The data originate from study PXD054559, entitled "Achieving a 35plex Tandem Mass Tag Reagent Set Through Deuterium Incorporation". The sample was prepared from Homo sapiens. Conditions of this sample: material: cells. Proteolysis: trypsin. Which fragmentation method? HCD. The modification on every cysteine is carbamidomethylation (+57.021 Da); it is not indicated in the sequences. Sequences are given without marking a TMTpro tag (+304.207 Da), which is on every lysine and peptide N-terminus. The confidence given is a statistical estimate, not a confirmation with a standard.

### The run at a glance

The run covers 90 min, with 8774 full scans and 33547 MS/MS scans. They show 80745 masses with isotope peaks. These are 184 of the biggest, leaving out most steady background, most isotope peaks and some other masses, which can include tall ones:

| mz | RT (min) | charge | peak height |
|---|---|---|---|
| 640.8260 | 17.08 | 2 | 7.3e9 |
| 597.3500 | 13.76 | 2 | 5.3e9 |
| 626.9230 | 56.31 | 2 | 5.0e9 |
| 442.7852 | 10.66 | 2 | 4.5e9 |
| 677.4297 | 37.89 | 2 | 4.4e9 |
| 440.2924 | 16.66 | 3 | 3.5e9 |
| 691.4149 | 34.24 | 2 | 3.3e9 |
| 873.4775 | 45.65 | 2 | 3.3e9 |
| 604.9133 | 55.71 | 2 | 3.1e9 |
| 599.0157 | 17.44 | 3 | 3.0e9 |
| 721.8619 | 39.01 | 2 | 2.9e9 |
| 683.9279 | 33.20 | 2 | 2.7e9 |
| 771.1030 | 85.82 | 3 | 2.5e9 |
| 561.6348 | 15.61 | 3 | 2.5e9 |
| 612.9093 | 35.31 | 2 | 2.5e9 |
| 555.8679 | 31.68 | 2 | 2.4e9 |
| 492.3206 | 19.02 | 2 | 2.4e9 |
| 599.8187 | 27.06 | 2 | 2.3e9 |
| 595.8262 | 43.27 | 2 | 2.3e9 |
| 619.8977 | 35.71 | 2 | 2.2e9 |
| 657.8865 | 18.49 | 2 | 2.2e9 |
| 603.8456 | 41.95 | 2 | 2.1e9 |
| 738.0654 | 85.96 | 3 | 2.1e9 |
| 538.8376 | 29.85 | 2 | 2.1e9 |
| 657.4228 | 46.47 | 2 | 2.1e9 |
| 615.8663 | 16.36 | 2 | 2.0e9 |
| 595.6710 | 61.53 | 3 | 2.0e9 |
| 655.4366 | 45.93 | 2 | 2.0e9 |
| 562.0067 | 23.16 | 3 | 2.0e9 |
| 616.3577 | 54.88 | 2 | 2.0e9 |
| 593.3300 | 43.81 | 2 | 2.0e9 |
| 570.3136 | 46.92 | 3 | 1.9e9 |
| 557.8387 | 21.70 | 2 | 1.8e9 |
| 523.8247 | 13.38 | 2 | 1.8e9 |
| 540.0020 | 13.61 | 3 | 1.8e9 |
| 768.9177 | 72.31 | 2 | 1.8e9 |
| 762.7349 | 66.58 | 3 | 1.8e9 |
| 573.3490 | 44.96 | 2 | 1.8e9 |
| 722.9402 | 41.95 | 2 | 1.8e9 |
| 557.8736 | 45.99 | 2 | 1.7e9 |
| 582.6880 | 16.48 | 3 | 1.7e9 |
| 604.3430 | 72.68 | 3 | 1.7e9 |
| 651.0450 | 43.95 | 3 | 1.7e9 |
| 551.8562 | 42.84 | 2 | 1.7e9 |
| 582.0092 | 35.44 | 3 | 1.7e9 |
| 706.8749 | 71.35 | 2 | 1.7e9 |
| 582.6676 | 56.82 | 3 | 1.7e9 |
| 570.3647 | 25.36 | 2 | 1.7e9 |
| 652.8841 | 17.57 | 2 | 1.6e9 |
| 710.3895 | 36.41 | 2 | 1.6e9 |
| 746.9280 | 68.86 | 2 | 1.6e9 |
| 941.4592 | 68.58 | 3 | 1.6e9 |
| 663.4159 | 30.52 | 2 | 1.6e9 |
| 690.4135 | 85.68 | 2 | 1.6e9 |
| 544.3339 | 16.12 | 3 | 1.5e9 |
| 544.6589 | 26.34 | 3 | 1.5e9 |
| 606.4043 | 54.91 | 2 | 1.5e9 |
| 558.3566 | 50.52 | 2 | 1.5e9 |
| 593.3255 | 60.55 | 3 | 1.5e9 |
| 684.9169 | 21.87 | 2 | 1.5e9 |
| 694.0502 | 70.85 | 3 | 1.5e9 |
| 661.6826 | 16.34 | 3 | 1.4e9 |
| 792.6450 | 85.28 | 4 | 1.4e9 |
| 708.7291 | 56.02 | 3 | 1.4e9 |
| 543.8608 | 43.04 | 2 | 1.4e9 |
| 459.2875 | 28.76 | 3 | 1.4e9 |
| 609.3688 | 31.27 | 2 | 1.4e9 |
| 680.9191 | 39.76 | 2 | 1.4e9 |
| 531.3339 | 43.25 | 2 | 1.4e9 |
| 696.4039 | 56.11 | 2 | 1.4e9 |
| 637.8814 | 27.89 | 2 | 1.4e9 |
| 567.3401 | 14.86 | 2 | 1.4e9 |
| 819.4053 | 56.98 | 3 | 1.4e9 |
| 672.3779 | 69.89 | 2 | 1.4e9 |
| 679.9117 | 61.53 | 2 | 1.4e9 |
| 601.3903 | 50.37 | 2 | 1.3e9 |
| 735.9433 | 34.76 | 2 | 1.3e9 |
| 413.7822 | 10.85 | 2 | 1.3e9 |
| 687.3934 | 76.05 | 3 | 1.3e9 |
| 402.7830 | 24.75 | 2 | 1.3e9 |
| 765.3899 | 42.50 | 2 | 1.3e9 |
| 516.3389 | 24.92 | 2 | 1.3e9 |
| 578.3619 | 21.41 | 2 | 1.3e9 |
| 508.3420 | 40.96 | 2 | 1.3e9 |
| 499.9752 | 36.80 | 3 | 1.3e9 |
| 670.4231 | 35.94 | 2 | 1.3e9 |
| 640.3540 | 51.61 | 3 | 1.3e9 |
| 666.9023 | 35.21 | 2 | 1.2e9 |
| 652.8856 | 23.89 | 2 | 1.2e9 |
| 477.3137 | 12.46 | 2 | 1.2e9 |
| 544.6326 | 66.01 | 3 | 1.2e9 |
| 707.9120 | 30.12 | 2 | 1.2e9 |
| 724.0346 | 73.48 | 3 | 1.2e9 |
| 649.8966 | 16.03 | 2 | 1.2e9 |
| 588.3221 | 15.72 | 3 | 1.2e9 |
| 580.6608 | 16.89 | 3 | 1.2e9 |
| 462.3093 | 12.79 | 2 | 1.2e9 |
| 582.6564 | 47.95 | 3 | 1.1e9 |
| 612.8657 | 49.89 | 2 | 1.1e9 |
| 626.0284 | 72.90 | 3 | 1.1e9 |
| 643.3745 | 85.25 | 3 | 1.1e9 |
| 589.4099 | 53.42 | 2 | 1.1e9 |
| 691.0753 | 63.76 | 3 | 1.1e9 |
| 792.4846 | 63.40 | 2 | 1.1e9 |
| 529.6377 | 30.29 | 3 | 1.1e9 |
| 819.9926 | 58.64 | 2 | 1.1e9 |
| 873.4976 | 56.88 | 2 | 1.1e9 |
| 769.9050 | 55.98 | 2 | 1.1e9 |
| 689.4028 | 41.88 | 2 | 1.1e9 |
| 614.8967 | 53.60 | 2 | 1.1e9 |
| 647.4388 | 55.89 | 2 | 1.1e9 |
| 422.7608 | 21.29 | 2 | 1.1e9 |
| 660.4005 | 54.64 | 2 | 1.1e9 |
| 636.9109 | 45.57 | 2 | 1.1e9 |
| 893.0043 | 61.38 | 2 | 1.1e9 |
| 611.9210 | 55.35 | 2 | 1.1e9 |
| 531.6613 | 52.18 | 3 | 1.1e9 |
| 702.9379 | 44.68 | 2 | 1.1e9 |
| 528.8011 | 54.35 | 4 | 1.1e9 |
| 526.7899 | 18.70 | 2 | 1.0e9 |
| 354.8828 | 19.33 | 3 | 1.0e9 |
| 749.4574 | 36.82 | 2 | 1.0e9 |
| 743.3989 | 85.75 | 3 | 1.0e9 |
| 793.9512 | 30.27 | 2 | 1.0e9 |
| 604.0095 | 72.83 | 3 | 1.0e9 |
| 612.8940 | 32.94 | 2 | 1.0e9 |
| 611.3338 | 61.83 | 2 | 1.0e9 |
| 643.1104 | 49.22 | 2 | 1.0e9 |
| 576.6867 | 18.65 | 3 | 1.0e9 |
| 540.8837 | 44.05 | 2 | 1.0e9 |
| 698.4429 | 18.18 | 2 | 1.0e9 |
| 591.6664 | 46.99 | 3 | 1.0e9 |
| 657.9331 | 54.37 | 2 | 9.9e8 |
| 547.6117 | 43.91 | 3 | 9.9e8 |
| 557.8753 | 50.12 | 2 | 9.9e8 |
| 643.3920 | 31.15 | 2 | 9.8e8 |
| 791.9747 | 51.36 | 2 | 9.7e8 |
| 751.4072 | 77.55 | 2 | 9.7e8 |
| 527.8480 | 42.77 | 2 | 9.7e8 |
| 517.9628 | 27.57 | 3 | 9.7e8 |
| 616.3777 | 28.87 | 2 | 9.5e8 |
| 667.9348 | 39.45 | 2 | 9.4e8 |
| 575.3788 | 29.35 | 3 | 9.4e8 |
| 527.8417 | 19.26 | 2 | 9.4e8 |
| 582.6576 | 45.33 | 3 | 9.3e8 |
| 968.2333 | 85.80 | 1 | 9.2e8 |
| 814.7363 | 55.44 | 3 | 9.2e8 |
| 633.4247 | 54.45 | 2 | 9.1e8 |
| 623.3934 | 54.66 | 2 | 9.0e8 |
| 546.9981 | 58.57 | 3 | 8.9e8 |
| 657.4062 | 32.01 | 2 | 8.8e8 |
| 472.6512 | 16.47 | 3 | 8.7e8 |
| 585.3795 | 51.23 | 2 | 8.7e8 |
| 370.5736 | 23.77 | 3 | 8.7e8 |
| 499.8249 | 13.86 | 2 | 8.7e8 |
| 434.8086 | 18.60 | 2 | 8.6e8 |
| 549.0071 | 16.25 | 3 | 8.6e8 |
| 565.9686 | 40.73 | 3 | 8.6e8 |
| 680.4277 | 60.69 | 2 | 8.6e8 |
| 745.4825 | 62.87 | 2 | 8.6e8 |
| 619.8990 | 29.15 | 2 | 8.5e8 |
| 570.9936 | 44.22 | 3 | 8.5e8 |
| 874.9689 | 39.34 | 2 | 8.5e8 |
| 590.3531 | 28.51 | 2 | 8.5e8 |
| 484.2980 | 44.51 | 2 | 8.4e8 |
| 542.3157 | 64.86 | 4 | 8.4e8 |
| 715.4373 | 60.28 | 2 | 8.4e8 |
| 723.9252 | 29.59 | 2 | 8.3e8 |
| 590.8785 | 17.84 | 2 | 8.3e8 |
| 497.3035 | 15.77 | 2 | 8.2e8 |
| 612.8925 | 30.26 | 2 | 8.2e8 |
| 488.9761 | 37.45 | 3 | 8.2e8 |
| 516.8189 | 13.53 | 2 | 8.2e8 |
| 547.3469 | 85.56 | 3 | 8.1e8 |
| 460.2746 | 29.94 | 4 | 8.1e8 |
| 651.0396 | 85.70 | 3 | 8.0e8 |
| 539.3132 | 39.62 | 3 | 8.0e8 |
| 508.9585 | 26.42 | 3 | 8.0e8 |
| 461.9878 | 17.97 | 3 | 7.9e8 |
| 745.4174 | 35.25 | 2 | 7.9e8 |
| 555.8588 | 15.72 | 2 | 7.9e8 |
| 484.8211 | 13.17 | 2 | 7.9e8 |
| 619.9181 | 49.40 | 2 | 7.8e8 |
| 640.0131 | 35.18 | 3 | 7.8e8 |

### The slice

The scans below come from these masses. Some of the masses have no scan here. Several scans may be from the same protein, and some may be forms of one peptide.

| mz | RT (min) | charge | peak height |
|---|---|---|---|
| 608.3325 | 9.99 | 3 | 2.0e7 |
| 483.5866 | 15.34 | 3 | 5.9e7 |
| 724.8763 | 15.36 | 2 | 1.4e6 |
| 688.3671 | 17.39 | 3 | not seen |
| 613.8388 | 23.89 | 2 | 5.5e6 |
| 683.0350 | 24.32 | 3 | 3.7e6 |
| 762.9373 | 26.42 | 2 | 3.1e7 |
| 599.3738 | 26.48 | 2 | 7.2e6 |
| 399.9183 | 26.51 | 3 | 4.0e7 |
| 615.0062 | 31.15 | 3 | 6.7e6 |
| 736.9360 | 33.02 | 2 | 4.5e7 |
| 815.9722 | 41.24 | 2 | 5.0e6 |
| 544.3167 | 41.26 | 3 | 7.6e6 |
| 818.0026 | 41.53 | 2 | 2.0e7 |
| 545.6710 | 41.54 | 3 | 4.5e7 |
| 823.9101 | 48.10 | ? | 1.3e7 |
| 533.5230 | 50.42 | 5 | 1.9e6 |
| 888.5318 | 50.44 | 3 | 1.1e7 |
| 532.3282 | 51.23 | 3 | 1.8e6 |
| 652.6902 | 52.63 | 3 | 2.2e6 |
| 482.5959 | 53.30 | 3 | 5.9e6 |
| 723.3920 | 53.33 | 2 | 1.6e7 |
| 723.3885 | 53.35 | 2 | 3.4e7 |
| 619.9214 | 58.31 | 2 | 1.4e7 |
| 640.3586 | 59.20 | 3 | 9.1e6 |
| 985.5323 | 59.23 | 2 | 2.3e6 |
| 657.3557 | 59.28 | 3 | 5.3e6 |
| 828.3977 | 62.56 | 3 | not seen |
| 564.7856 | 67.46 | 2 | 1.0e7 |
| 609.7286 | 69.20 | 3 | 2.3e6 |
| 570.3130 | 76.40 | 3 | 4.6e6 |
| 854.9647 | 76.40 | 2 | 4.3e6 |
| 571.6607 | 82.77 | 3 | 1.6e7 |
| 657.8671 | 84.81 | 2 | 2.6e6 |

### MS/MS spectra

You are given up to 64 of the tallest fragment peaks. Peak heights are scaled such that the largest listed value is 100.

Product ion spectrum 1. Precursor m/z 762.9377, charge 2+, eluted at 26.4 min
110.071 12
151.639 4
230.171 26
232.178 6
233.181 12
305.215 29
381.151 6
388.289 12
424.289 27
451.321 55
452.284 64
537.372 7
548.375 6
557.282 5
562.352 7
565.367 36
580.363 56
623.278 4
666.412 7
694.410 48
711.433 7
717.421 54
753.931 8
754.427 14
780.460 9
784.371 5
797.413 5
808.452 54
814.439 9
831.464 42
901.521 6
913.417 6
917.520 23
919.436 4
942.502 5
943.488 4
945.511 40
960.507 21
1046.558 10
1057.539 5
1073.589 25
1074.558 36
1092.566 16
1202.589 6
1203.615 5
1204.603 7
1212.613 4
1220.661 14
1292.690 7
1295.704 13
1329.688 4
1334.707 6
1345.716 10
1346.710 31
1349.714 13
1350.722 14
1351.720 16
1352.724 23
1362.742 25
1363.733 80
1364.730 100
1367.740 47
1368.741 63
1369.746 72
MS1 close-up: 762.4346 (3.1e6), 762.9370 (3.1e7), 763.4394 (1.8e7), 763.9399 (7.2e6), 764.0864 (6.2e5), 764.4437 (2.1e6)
Assigned peaks:
y1	451.32
y2	580.36
y3	717.42
y4	831.46
y5	960.51
y6	1073.59
b1	452.28
b2	565.37
b3	694.41
b4	808.45
b5	945.51
b6	1074.56
y2-H2O	562.35
y4-NH3	814.44
y5-H2O	942.50
y5-NH3	943.49
a1	424.29
a2	537.37
a3	666.41
a4	780.46
a5	917.52
a6	1046.56
precursor-H2O++	753.93
precursor-NH3++	754.43
int ENH	381.15
imm H	110.07
whole tag	305.22
Leading candidate: FLENHEK
Reliability: 99%

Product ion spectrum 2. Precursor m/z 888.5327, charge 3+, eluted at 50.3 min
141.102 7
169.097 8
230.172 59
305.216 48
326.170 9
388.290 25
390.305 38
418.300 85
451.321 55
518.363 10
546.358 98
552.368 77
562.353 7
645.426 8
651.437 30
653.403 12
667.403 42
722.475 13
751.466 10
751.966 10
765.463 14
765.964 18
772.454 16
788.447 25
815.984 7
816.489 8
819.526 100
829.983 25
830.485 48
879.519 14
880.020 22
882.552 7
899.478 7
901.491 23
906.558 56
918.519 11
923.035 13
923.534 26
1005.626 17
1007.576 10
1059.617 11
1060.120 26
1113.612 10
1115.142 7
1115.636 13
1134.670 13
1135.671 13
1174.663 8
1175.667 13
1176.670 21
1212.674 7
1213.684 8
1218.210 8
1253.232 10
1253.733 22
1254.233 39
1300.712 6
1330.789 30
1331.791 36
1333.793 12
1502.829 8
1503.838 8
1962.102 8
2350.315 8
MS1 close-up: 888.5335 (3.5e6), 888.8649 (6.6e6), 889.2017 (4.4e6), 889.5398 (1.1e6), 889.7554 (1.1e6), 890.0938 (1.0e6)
Assigned peaks:
y1	451.32
y2	552.37
y3	651.44
y4	722.48
y5	819.53
y6	906.56
y7	1005.63
y8	1134.67
y10	1330.79
y14++	1059.62
b1	418.30
b2	546.36
b4	772.45
b5	901.49
b6	1333.79
b6++	667.40
b8++	765.46
b9++	829.98
b10++	879.52
b11++	923.04
y15-NH3++	1115.14
a1	390.31
a2	518.36
int PA-CO	141.10
int PA	169.10
int PVE	326.17
int EK	562.35
int PEEK	788.45
whole tag	305.22
b8++ isotope	765.96
b9++ isotope	830.49
b10++ isotope	880.02
b11++ isotope	923.53
y14++ isotope	1060.12
y15-NH3++ isotope	1115.64
y8 isotope	1135.67
y10 isotope	1331.79
Leading candidate: IQPEEKPVEVSPAVTK
Reliability: 99%

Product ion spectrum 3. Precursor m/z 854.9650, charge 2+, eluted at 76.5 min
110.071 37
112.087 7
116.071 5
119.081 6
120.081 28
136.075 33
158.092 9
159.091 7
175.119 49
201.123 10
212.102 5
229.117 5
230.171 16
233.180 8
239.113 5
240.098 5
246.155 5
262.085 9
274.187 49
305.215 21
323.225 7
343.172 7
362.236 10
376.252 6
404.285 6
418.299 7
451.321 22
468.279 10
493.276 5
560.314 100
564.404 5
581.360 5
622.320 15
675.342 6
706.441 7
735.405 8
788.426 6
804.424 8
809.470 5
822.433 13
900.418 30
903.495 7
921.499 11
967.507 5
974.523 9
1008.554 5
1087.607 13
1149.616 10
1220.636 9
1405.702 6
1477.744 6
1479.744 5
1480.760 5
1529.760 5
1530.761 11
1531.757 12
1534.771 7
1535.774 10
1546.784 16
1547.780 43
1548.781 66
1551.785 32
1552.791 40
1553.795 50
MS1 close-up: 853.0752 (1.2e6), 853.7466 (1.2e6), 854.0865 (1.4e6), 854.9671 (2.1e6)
Assigned peaks:
y1	175.12
y2	246.16
y5	560.31
y6	675.34
y7	788.43
y9	974.52
y10	1087.61
b1	362.24
b2	493.28
b3	622.32
b4	735.41
b5	822.43
b6	921.50
b8	1149.62
y1-NH3	158.09
y3-NH3	343.17
b5-H2O	804.42
b6-H2O	903.50
imm R-NH3	112.09
whole tag	305.22
Leading candidate: GMELSVLDSLNAR
Reliability: 99%

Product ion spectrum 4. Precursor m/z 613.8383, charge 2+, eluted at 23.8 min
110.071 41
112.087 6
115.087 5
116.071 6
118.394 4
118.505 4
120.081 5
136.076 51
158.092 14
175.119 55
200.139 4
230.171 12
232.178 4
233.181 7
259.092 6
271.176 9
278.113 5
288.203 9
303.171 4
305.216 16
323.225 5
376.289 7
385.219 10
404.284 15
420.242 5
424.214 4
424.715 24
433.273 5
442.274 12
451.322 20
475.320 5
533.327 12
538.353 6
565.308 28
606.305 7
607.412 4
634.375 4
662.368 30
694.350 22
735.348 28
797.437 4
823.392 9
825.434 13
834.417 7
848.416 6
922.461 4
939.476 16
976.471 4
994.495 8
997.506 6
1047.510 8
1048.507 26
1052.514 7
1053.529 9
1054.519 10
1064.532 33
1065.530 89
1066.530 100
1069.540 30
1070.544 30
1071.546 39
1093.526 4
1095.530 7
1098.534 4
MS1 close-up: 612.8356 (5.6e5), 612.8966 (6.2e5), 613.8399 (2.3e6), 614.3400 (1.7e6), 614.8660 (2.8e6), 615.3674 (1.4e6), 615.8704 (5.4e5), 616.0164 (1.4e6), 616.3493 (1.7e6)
Assigned peaks:
y1	175.12
y2	288.20
y4	565.31
y5	694.35
y6	823.39
b1	404.28
b2	533.33
b3	662.37
b4	825.43
b5	939.48
y1-NH3	158.09
y2-NH3	271.18
y3-NH3	385.22
b5-NH3	922.46
a1	376.29
a3	634.38
a4	797.44
imm R-NH3	112.09
imm Y	136.08
whole tag	305.22
Leading candidate: VEEYNLR
Reliability: 99%

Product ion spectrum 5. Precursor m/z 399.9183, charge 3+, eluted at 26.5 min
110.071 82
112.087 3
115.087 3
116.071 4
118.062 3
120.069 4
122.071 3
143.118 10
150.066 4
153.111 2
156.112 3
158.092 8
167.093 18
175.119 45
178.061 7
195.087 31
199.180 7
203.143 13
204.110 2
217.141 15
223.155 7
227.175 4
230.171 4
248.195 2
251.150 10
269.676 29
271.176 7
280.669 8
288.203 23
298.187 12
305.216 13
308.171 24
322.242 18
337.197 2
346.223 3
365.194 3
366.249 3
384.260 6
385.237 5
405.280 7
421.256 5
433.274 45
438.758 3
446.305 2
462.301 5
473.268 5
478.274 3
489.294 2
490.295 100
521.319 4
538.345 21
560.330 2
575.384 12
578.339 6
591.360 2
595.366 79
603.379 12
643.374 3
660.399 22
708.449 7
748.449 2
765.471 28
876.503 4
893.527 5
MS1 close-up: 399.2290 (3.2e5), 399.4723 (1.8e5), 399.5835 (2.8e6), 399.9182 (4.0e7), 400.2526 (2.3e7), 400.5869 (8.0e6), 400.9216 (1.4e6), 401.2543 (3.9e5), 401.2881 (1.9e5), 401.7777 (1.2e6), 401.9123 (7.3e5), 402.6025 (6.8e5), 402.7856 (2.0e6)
Assigned peaks:
y1	175.12
y2	288.20
y4	538.35
y4++	269.68
y5	595.37
y5++	298.19
y6	708.45
y7	765.47
b1	433.27
b2	490.30
b3	603.38
b4	660.40
y1-NH3	158.09
y2-NH3	271.18
y3-NH3	384.26
y4-NH3	521.32
y5-NH3	578.34
y7-NH3	748.45
b2-NH3	473.27
b4-NH3	643.37
a1	405.28
a2	462.30
a3	575.38
int GH-CO	167.09
int GH	195.09
int LL-CO	199.18
int HL-CO	223.16
int LL	227.18
int HL	251.15
int IGH	308.17
int GIGH	365.19
int IGHL	421.26
imm H	110.07
imm R-NH3	112.09
whole tag	305.22
Leading candidate: QGIGHLLR
Reliability: 99%

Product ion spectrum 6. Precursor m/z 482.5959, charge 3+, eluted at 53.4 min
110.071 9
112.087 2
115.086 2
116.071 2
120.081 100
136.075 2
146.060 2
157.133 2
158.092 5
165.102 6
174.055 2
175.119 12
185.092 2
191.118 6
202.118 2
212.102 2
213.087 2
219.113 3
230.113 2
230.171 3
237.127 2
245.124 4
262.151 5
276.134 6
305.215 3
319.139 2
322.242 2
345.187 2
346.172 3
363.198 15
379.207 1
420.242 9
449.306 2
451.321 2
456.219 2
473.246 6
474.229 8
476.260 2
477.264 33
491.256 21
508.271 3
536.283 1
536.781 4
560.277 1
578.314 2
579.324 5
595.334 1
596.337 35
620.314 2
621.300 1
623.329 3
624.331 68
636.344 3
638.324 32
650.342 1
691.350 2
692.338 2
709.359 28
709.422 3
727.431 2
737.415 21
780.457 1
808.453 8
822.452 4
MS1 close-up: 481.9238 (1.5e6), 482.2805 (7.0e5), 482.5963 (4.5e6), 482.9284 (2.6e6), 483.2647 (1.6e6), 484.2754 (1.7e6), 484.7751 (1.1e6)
Assigned peaks:
y1	175.12
y2	262.15
y3	363.20
y4	491.26
y5	638.32
y6	709.36
y7	822.45
b1	420.24
b2	477.26
b3	624.33
b4	737.42
b5	808.45
y1-NH3	158.09
y2-NH3	245.12
y3-H2O	345.19
y3-NH3	346.17
y4-H2O	473.25
y4-NH3	474.23
y4-H2O++	237.13
y5-H2O	620.31
y5-NH3	621.30
y6-H2O	691.35
y6-NH3	692.34
y8-H2O++	476.26
a3	596.34
a4	709.42
a5	780.46
int AF-CO	191.12
int QT-CO	202.12
int QT-H2O	212.10
int AF	219.11
int QT	230.11
int FQ	276.13
imm R-NH3	112.09
imm F	120.08
whole tag	305.22
Leading candidate: DGFLAFQTSR
Reliability: 99%

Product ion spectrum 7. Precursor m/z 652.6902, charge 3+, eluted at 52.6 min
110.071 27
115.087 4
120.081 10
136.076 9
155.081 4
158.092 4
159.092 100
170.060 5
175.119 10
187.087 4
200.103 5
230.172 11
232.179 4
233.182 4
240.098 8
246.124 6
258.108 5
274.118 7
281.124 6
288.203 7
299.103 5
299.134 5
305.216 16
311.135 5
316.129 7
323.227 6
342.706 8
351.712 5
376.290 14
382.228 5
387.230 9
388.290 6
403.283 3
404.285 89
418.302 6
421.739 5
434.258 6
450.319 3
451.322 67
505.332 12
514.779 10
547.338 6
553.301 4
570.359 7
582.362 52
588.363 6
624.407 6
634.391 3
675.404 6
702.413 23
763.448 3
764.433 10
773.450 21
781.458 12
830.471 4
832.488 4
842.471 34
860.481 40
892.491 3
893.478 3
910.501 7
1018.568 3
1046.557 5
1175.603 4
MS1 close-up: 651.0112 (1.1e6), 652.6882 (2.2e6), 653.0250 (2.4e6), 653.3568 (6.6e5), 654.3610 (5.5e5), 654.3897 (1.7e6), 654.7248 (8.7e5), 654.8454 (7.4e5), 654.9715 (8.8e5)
Assigned peaks:
y1	451.32
y2	582.36
y4	781.46
y5	910.50
b1	404.29
b3	588.36
b4	702.41
b5	773.45
b6	860.48
b7	1046.56
b8	1175.60
y4-H2O	763.45
y4-NH3	764.43
y5-H2O	892.49
y5-NH3	893.48
b3-H2O	570.36
b6-H2O	842.47
a1	376.29
a6	832.49
a7	1018.57
int QA	200.10
int EQ-H2O	240.10
int SW-CO	246.12
int EQ	258.11
int SW	274.12
int PSN-H2O	281.12
int PSN	299.13
int WE	316.13
imm W	159.09
whole tag	305.22
Leading candidate: VPSNASWEQAMK
Reliability: 99%

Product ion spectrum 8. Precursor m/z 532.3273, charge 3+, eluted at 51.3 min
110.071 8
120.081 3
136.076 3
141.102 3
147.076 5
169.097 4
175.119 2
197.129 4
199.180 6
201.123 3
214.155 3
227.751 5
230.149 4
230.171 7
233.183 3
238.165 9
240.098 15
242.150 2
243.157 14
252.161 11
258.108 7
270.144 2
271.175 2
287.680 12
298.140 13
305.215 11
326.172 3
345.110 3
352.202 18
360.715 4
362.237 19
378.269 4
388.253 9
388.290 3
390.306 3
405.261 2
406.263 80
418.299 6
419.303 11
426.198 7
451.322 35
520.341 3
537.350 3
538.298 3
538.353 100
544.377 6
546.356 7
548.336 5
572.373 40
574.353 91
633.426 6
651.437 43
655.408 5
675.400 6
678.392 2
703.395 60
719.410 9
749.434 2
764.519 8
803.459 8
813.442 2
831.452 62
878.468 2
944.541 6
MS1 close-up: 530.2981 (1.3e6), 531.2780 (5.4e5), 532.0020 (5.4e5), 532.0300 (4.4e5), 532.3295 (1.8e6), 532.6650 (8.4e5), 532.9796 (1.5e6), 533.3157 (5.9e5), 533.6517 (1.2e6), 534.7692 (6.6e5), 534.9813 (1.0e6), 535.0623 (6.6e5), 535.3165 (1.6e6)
Assigned peaks:
y1	451.32
y2	538.35
y3	651.44
y4	764.52
b1	406.26
b3	574.35
b4	703.40
b5	831.45
b6	944.54
y2-H2O	520.34
y3-H2O	633.43
b5-H2O	813.44
a1	378.27
a3	546.36
a4	675.40
a5	803.46
int PA-CO	141.10
int PA	169.10
int LS	201.12
int QL-CO	214.16
int EQ-H2O	240.10
int QL	242.15
int EQ	258.11
int PAE	298.14
int PAEQ	426.20
whole tag	305.22
Leading candidate: TPAEQLLSK
Reliability: 99%

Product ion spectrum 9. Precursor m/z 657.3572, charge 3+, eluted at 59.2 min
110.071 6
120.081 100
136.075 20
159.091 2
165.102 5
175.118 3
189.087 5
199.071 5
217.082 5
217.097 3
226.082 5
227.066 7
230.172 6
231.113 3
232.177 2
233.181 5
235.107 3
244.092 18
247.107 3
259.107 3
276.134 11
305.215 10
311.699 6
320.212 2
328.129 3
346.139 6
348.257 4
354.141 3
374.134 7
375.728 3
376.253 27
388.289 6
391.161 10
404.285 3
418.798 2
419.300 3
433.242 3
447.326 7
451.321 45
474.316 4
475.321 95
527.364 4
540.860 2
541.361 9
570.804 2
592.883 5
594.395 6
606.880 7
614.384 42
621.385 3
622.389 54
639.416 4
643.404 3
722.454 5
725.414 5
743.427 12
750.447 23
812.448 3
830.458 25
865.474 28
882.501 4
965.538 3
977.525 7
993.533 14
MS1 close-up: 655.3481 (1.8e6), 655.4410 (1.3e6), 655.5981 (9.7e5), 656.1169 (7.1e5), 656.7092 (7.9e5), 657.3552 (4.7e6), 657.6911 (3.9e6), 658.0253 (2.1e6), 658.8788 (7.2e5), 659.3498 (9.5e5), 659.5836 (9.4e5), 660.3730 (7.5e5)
Assigned peaks:
y1	451.32
y2	614.38
y3	743.43
y4	830.46
y5	977.53
b1	376.25
b2	475.32
b3	622.39
b4	750.45
b5	865.47
b6	993.53
y3-H2O	725.41
y4-H2O	812.45
a1	348.26
a2	447.33
a3	594.40
a4	722.45
a6	965.54
int SE-CO	189.09
int SE-H2O	199.07
int SE	217.08
int FS-H2O	217.10
int FS	235.11
int QD	244.09
int FQ	276.13
int FQD	391.16
imm F	120.08
imm Y	136.08
whole tag	305.22
Leading candidate: AVFQDQFSEYK
Reliability: 99%

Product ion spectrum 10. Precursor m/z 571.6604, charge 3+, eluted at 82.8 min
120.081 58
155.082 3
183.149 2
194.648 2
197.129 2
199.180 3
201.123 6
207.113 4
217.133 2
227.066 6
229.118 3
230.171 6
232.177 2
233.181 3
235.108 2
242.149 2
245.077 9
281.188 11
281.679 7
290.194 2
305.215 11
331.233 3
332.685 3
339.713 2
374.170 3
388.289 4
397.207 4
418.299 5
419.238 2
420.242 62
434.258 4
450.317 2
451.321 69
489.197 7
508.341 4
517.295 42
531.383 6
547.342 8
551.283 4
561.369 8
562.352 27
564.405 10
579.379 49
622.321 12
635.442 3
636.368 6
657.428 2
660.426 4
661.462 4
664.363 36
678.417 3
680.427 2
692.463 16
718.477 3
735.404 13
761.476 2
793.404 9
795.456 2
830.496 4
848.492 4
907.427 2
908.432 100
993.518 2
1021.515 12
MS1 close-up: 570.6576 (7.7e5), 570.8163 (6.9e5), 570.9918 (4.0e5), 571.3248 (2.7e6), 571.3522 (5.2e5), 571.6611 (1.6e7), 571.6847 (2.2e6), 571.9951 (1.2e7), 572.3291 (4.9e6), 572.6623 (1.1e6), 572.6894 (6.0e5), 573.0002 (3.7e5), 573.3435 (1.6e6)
Assigned peaks:
y1	451.32
y2	579.38
y2++	290.19
y3	692.46
b1	420.24
b2	517.30
b3	664.36
b4	793.40
b5	908.43
b6	1021.52
y2-H2O	561.37
y2-NH3	562.35
y2-NH3++	281.68
a3	636.37
a6	993.52
int DL-CO	201.12
int ED-H2O	227.07
int DL	229.12
int LQ	242.15
int ED	245.08
int PFE	374.17
int PFED	489.20
imm F	120.08
whole tag	305.22
Leading candidate: DPFEDLLQK
Reliability: 99%

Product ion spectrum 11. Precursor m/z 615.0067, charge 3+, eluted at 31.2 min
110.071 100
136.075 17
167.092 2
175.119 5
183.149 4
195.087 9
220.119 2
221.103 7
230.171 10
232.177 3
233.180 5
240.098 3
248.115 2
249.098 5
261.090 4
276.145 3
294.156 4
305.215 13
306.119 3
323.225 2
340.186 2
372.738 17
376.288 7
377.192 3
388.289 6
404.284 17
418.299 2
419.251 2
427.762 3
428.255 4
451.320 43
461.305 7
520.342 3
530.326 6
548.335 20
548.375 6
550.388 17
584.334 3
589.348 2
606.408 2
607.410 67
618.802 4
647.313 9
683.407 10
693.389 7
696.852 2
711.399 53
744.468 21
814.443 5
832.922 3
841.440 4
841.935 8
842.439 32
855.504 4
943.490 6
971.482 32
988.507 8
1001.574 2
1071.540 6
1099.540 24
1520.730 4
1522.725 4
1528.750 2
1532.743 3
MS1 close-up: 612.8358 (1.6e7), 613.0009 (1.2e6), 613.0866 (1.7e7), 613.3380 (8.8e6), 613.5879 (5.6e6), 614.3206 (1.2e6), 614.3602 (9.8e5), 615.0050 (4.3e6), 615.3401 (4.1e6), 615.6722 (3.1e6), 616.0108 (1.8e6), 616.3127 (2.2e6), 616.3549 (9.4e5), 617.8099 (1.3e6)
Assigned peaks:
y1	451.32
y2	550.39
y3	607.41
y4	744.47
y4++	372.74
y6	1001.57
b1	404.28
b2	461.31
b3	548.34
b4	711.40
b5	842.44
b6	971.48
b7	1099.54
b8++	618.80
b9++	647.31
b10++	696.85
y5-NH3	855.50
y5-NH3++	428.26
b3-H2O	530.33
b4-H2O	693.39
a1	376.29
a3	520.34
a4	683.41
a5	814.44
a6	943.49
a7	1071.54
int HG-CO	167.09
int HG	195.09
int ME	261.09
int HGV	294.16
imm H	110.07
imm Y	136.08
whole tag	305.22
Leading candidate: VGSYMEQHGVK
Reliability: 99%

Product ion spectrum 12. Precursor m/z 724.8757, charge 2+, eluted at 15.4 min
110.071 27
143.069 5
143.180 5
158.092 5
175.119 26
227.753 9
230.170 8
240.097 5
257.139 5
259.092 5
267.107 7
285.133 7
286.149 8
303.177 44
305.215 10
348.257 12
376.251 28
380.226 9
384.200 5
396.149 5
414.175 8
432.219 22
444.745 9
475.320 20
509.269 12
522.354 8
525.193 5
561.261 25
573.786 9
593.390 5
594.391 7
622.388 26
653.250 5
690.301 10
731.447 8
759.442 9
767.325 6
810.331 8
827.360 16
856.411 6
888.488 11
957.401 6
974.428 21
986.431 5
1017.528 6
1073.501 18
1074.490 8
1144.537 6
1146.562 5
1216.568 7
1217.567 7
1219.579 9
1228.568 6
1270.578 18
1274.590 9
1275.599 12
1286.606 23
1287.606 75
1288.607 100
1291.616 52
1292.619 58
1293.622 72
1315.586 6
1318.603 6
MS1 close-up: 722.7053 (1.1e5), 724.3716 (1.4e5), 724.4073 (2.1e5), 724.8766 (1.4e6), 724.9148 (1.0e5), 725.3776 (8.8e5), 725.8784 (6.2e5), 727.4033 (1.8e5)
Assigned peaks:
y1	175.12
y2	303.18
y3	432.22
y4	561.26
y5	690.30
y6	827.36
y7	974.43
y8	1073.50
b1	376.25
b2	475.32
b3	622.39
b4	759.44
b4++	380.23
b5	888.49
b5++	444.75
b6	1017.53
b6++	509.27
b7	1146.56
b7++	573.79
y1-NH3	158.09
y2-NH3	286.15
y6-NH3	810.33
y7-NH3	957.40
a1	348.26
a3	594.39
a4	731.45
int VFH	384.20
int HEE	396.15
int FHE	414.18
int HEEE	525.19
imm H	110.07
whole tag	305.22
Leading candidate: AVFHEEEQR
Reliability: 99%

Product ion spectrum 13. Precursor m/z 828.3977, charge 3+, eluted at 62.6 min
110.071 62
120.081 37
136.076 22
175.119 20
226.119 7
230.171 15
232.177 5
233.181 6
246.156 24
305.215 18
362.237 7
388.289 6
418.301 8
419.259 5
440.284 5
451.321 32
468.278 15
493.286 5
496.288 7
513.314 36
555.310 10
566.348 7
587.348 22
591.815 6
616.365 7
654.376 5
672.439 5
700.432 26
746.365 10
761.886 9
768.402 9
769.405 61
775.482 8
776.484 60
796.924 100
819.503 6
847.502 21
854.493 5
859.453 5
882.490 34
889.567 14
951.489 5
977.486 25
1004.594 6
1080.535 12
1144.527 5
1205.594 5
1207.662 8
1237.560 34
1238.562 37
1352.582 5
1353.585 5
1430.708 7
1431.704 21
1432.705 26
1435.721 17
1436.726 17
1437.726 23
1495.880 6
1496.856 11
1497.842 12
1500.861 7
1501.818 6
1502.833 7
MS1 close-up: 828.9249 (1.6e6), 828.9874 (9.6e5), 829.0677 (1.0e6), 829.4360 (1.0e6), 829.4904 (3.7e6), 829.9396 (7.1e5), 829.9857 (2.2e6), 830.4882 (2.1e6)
Assigned peaks:
y1	175.12
y2	246.16
y11	1237.56
y12	1352.58
b1	362.24
b3	587.35
b4	700.43
b5	847.50
b10	1430.71
a4	672.44
a5	819.50
imm H	110.07
imm F	120.08
whole tag	305.22
y11 isotope	1238.56
y12 isotope	1353.59
Leading candidate: GPQLFHM(+15.99)DPSGTFVQCDAR
Reliability: 99%

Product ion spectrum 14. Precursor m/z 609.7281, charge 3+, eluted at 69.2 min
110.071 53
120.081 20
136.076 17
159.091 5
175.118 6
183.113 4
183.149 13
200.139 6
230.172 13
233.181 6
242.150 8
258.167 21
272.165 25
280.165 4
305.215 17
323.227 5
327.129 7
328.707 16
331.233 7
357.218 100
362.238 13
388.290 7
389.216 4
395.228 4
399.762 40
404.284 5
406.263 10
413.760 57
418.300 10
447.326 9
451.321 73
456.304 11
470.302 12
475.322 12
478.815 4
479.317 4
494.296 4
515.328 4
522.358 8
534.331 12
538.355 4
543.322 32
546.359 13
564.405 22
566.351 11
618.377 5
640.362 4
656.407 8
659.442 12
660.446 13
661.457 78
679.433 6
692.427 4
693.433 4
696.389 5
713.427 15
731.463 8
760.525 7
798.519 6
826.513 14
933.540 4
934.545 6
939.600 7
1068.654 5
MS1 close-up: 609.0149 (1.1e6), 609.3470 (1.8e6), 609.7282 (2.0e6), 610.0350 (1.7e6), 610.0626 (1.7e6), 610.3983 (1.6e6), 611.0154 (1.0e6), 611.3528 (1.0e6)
Assigned peaks:
y1	451.32
y2	564.41
y3	661.46
y3++	331.23
y4	760.53
b1	406.26
b2	543.32
b2++	272.17
b3	656.41
b3++	328.71
b4	713.43
b4++	357.22
b5	826.51
b5++	413.76
b6	939.60
b6++	470.30
b7++	534.33
a2	515.33
a5	798.52
int IQ	242.15
imm H	110.07
whole tag	305.22
Leading candidate: THLGLIQVPLK
Reliability: 99%

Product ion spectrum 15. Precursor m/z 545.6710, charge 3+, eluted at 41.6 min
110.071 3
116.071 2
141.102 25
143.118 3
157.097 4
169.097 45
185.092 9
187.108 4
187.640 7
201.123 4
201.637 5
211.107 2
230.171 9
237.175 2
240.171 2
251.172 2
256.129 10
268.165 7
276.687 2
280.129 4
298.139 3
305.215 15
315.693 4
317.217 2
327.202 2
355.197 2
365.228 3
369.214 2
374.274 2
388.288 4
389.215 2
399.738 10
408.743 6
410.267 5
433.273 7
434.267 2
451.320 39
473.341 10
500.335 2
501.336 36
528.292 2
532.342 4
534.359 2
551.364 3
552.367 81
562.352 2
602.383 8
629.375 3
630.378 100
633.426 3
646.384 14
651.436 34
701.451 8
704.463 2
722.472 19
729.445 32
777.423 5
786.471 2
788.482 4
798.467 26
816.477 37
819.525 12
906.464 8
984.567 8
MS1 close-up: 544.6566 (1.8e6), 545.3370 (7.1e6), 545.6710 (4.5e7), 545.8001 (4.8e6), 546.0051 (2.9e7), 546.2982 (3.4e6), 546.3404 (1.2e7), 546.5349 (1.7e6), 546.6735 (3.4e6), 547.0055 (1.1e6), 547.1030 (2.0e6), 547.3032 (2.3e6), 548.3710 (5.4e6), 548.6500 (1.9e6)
Compared with scan 2, this peptide measures about 1028.59 Da lighter. Shared peaks include that scan's y1, y2, y3, y4 and y5.
Assigned peaks:
y1	451.32
y2	552.37
y2++	276.69
y3	651.44
y4	722.47
y5	819.53
y5++	410.27
b2	501.34
b3	630.38
b4	729.45
b5	816.48
b7	984.57
y2-H2O	534.36
y3-H2O	633.43
y3-H2O++	317.22
y4-H2O	704.46
b5-H2O	798.47
a1	374.27
a2	473.34
a3	602.38
a4	701.45
a5	788.48
int PA-CO	141.10
int SP-CO	157.10
int PA	169.10
int SP	185.09
int VS	187.11
int VT	201.12
int SPA	256.13
int PAV	268.17
int VSPA	355.20
int PAVT	369.21
whole tag	305.22
Leading candidate: PVEVSPAVTK
Reliability: 99%

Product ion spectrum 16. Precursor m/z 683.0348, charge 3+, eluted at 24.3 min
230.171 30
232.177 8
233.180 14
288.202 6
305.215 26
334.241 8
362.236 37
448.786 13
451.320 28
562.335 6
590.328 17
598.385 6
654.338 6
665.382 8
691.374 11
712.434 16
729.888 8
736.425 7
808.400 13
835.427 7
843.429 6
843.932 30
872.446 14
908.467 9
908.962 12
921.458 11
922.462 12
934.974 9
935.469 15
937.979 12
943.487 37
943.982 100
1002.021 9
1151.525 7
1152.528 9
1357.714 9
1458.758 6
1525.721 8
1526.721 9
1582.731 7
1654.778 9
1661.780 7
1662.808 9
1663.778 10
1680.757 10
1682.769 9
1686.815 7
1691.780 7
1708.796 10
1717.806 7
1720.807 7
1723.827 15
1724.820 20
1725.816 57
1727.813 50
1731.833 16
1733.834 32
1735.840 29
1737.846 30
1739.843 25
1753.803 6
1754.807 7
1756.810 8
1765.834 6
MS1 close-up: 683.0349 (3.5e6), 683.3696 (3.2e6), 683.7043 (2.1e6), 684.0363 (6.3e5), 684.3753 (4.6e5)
Assigned peaks:
y1	451.32
y2	598.39
y4	712.43
y5++	448.79
y14++	843.43
b1	362.24
b3	590.33
b4	691.37
b6	835.43
b7	922.46
b10	1151.53
a1	334.24
a3	562.34
whole tag	305.22
b10 isotope	1152.53
Leading candidate: GPMTGSSGGDR(+28.03)GGFK
Reliability: 90%

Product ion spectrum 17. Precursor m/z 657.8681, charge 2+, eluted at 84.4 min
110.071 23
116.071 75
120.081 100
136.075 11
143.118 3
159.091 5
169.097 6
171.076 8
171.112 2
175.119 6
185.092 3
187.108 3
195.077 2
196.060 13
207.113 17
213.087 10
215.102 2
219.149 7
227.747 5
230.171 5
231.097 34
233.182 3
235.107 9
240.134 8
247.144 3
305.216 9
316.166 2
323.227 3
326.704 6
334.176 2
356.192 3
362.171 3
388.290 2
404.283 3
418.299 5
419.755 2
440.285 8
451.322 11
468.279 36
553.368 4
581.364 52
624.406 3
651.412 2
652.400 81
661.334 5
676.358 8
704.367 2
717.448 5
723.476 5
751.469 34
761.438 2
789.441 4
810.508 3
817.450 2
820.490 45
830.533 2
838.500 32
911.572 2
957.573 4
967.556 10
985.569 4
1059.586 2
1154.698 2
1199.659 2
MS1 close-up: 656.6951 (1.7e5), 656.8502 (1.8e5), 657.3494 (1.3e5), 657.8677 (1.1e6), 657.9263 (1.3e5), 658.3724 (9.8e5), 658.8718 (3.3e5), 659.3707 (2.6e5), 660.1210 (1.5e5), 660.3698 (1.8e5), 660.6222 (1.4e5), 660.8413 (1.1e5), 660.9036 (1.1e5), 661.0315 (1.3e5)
Assigned peaks:
y1	116.07
y2	231.10
b1	468.28
b2	581.36
b3	652.40
b4	751.47
b5	838.50
b6	985.57
b8	1199.66
y2-H2O	213.09
b5-H2O	820.49
b6-H2O	967.56
a1	440.29
a2	553.37
a3	624.41
a4	723.48
a5	810.51
a6	957.57
int AV-CO	143.12
int VS-H2O	169.10
int AV	171.11
int VS	187.11
int SF-CO	207.11
int VD	215.10
int FV-CO	219.15
int SF	235.11
int FV	247.14
int VSF-H2O	316.17
int VSF	334.18
int FVD	362.17
imm F	120.08
imm Y	136.08
whole tag	305.22
Leading candidate: YIAVSFVDP
Reliability: 99%

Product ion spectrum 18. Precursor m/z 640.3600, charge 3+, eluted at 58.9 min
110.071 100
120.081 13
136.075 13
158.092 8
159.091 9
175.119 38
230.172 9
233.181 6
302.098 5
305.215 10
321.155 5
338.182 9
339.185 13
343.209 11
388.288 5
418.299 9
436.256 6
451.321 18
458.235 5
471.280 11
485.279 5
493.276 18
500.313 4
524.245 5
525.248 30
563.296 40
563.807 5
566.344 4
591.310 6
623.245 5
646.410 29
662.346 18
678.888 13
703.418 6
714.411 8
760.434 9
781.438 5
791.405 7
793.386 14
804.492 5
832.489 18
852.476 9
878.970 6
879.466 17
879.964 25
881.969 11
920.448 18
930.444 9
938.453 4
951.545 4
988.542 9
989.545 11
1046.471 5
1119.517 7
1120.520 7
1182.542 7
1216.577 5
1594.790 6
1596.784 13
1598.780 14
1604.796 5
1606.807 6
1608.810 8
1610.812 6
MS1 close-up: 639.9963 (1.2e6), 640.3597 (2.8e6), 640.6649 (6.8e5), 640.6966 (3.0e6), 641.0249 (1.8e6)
Assigned peaks:
y1	175.12
y5	563.30
y7	791.41
y8	920.45
y10	1182.54
b3++	500.31
b6++	678.89
b7++	714.41
y1-NH3	158.09
imm F	120.08
whole tag	305.22
Leading candidate: KFDELDAVMSR
Reliability: 99%

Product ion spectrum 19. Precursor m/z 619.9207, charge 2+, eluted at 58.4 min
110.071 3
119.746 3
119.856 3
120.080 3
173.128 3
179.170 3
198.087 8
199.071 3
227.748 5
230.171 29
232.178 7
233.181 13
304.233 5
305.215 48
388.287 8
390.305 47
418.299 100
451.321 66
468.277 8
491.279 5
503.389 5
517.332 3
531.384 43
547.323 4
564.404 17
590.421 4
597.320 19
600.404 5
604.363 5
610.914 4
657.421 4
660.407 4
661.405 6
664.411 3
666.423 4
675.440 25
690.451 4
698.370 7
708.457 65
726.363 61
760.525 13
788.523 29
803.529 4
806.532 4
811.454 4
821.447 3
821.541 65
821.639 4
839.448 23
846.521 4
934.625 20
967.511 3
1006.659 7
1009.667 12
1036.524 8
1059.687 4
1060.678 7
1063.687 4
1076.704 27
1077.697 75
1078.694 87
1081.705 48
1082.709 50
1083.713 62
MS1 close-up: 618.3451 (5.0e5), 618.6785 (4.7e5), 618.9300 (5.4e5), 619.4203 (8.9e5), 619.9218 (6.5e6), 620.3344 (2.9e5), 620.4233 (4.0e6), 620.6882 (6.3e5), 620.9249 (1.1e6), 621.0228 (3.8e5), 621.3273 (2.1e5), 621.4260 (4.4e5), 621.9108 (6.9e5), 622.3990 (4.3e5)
Assigned peaks:
y6	708.46
y7	821.54
b1	418.30
b2	531.38
a1	390.31
a2	503.39
precursor-H2O++	610.91
imm H	110.07
whole tag	305.22
Leading candidate: LIHAILVR
Reliability: 55%
Alternatives: another sequence or form (confidence 45%)

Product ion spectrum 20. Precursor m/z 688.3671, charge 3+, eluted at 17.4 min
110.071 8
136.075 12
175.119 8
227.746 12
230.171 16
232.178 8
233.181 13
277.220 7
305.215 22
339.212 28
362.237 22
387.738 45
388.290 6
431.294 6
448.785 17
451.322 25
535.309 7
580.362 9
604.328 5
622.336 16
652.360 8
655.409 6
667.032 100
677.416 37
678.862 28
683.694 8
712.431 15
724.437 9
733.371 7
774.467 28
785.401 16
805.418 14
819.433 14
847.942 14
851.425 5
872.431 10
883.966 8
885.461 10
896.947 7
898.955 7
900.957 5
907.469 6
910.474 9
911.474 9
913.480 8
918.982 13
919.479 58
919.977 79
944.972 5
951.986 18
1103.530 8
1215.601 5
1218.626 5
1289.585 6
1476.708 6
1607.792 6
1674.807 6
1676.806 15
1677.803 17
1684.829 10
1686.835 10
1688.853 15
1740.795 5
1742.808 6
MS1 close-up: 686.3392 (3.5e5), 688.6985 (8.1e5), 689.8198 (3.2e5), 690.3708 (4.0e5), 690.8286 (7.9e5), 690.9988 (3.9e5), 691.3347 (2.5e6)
Assigned peaks:
y1	451.32
y3	655.41
y4	712.43
y5++	448.79
y11++	678.86
b1	362.24
b6	851.43
y14-NH3	1684.83
b10-CH4SO	1103.53
a2	431.29
precursor-CH4SO+++	667.03
whole tag	305.22
Leading candidate: GPM(+15.99)TGSSGGDR(+28.03)GGFK
Reliability: 40%
Alternatives: another sequence or form (confidence 60%)

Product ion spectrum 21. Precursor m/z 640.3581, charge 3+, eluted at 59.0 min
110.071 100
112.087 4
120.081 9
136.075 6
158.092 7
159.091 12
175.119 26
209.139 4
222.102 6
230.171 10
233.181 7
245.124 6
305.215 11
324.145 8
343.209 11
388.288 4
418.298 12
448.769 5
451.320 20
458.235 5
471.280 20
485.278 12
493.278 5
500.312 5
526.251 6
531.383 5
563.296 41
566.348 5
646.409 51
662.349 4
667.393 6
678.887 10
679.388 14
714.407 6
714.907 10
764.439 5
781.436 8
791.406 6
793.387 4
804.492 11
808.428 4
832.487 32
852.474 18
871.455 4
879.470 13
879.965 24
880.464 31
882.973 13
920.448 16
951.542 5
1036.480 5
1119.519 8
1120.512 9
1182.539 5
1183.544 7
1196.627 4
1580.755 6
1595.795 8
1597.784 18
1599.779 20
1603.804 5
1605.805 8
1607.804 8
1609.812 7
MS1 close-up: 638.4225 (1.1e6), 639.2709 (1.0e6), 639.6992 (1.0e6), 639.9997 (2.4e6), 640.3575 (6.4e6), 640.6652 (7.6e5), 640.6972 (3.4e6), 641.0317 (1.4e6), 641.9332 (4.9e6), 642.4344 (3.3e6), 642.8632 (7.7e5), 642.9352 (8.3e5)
The same precursor as scan 18 and at about the same time. Shared peaks include that scan's b3++, b6++, b7++, y1, y5, y7, y8 and y10.
Assigned peaks:
y1	175.12
y5	563.30
y7	791.41
y8	920.45
y10	1182.54
b3++	500.31
b6++	678.89
b7++	714.41
y1-NH3	158.09
y2-NH3	245.12
imm R-NH3	112.09
imm F	120.08
whole tag	305.22
b6++ isotope	679.39
b7++ isotope	714.91
y10 isotope	1183.54
Leading candidate: KFDELDAVMSR
Reliability: 99%

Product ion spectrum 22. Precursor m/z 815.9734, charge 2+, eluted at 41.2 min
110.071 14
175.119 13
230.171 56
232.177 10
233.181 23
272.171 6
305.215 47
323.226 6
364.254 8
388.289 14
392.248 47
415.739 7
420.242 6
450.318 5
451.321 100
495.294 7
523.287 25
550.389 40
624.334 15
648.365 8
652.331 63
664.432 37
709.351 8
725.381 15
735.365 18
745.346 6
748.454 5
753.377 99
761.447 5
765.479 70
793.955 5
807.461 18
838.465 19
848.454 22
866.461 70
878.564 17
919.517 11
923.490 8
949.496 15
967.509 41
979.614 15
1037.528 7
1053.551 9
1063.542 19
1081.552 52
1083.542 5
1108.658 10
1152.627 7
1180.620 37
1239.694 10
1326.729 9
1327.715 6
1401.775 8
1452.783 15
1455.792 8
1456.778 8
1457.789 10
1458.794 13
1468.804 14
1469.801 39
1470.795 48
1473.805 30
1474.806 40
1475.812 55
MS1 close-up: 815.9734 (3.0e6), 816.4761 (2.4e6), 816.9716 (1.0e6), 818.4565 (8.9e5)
Assigned peaks:
y1	451.32
y2	550.39
y3	664.43
y4	765.48
y5	878.56
y6	979.61
y7	1108.66
y8	1239.69
b1	392.25
b2	523.29
b3	652.33
b4	753.38
b5	866.46
b6	967.51
b7	1081.55
b8	1180.62
y4-NH3	748.45
b4-H2O	735.37
b5-H2O	848.45
b6-H2O	949.50
b7-H2O	1063.54
a1	364.25
a2	495.29
a3	624.33
a4	725.38
a5	838.47
a7	1053.55
a8	1152.63
precursor-NH3++	807.46
whole tag	305.22
Leading candidate: SMETITNVK
Reliability: 99%

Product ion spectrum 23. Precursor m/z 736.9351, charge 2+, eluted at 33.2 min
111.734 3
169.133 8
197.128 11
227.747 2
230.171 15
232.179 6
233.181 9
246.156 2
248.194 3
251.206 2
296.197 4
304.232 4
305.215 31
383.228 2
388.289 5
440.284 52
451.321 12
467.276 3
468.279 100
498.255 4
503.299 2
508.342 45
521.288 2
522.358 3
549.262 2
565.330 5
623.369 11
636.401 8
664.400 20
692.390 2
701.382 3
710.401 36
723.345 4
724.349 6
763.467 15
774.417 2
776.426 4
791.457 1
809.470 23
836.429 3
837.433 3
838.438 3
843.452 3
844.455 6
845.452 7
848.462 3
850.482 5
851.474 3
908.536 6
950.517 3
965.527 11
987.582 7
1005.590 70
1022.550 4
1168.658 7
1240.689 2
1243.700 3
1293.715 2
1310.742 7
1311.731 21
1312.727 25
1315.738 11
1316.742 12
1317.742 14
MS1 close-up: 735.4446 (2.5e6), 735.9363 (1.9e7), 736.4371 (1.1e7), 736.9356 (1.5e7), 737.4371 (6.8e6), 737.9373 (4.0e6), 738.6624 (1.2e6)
Assigned peaks:
y1	451.32
y2	508.34
y3	623.37
y4	710.40
y5	809.47
y6	908.54
y7	1005.59
y7++	503.30
b1	468.28
b2	565.33
b3	664.40
b4	763.47
b6	965.53
b7	1022.55
y4-H2O	692.39
y5-H2O	791.46
y7-H2O	987.58
a1	440.28
a3	636.40
int PV-CO	169.13
int PV	197.13
int PVV	296.20
int PVVS	383.23
int PVVSD	498.26
whole tag	305.22
Leading candidate: YPVVSDGK
Reliability: 99%

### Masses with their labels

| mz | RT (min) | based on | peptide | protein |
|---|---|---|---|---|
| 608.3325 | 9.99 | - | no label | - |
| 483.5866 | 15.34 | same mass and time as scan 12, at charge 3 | AVFHEEEQR | AP3D1 |
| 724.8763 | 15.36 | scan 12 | AVFHEEEQR | AP3D1 |
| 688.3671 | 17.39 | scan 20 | GPM(+15.99)TGSSGGDR(+28.03)GGFK (only a guess) | TAF15, if the peptide is right |
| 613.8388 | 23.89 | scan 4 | VEEYNLR | MARVELD2 |
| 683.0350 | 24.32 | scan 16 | GPMTGSSGGDR(+28.03)GGFK | TAF15 |
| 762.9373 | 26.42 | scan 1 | FLENHEK | PRPF40A |
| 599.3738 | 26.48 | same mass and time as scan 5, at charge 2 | QGIGHLLR | SPART |
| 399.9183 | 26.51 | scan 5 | QGIGHLLR | SPART |
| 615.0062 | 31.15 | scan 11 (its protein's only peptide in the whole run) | VGSYMEQHGVK | TXNRD3 (rests on one peptide) |
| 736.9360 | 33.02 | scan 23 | YPVVSDGK | PLOD1 |
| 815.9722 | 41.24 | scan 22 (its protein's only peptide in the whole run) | SMETITNVK | ZFYVE9 (rests on one peptide) |
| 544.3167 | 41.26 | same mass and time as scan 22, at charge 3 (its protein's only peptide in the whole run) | SMETITNVK | ZFYVE9 (rests on one peptide) |
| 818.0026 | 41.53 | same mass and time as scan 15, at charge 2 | PVEVSPAVTK | SPART |
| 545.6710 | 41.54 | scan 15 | PVEVSPAVTK | SPART |
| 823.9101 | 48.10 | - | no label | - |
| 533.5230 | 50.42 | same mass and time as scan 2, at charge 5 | IQPEEKPVEVSPAVTK | SPART |
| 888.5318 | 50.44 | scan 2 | IQPEEKPVEVSPAVTK | SPART |
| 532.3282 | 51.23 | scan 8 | TPAEQLLSK | PRPF40A |
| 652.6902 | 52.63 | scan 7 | VPSNASWEQAMK | PRPF40A (or a close relative) |
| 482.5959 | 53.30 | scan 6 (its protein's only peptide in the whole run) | DGFLAFQTSR | TRAPPC1 (rests on one peptide) |
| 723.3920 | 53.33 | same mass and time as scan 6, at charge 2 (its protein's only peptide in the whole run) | DGFLAFQTSR | TRAPPC1 (rests on one peptide) |
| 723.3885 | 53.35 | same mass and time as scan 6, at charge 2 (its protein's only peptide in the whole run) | DGFLAFQTSR | TRAPPC1 (rests on one peptide) |
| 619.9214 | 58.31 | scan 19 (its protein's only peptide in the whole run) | LIHAILVR (uncertain) | MTCL2, if the peptide is right (rests on one peptide) |
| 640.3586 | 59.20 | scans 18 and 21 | KFDELDAVMSR | MARVELD2 |
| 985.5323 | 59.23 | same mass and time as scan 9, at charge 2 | AVFQDQFSEYK | MARVELD2 |
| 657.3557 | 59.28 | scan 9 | AVFQDQFSEYK | MARVELD2 |
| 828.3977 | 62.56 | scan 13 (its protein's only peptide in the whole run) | GPQLFHM(+15.99)DPSGTFVQCDAR | PSMA5 (rests on one peptide) |
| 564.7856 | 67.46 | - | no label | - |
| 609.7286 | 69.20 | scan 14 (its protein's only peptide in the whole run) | THLGLIQVPLK | TBC1D19 (rests on one peptide) |
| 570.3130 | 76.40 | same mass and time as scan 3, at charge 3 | GMELSVLDSLNAR | AP3D1 |
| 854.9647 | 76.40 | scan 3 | GMELSVLDSLNAR | AP3D1 |
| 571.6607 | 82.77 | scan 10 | DPFEDLLQK | DENND1A |
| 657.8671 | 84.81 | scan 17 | YIAVSFVDP | PLOD1 |

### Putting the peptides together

- Scans 1, 7 and 8: 3 peptides of Pre-mRNA-processing factor 40 homolog A (PRPF40A, O75400). These scans cover residues 176-184, 409-420 and 470-476 of its 957 residues. 1 of the peptides could also come from a close relative.
- Scans 2, 5 and 15: 3 peptides of Spartin (SPART, Q8N0X7). These scans cover residues 48-55 and 460-475 of its 666 residues.
- Scans 3 and 12: 2 peptides of AP-3 complex subunit delta-1 (AP3D1, O14617). These scans cover residues 643-651 and 963-975 of its 1153 residues.
- Scans 4, 9, 18 and 21: 3 peptides of MARVEL domain-containing protein 2 (MARVELD2, Q8N4S9). These scans cover residues 176-182, 460-470 and 482-492 of its 558 residues.
- Scans 17 and 23: 2 peptides of Procollagen-lysine,2-oxoglutarate 5-dioxygenase 1 (PLOD1, Q02809). These scans cover residues 142-149 and 719-727 of its 727 residues.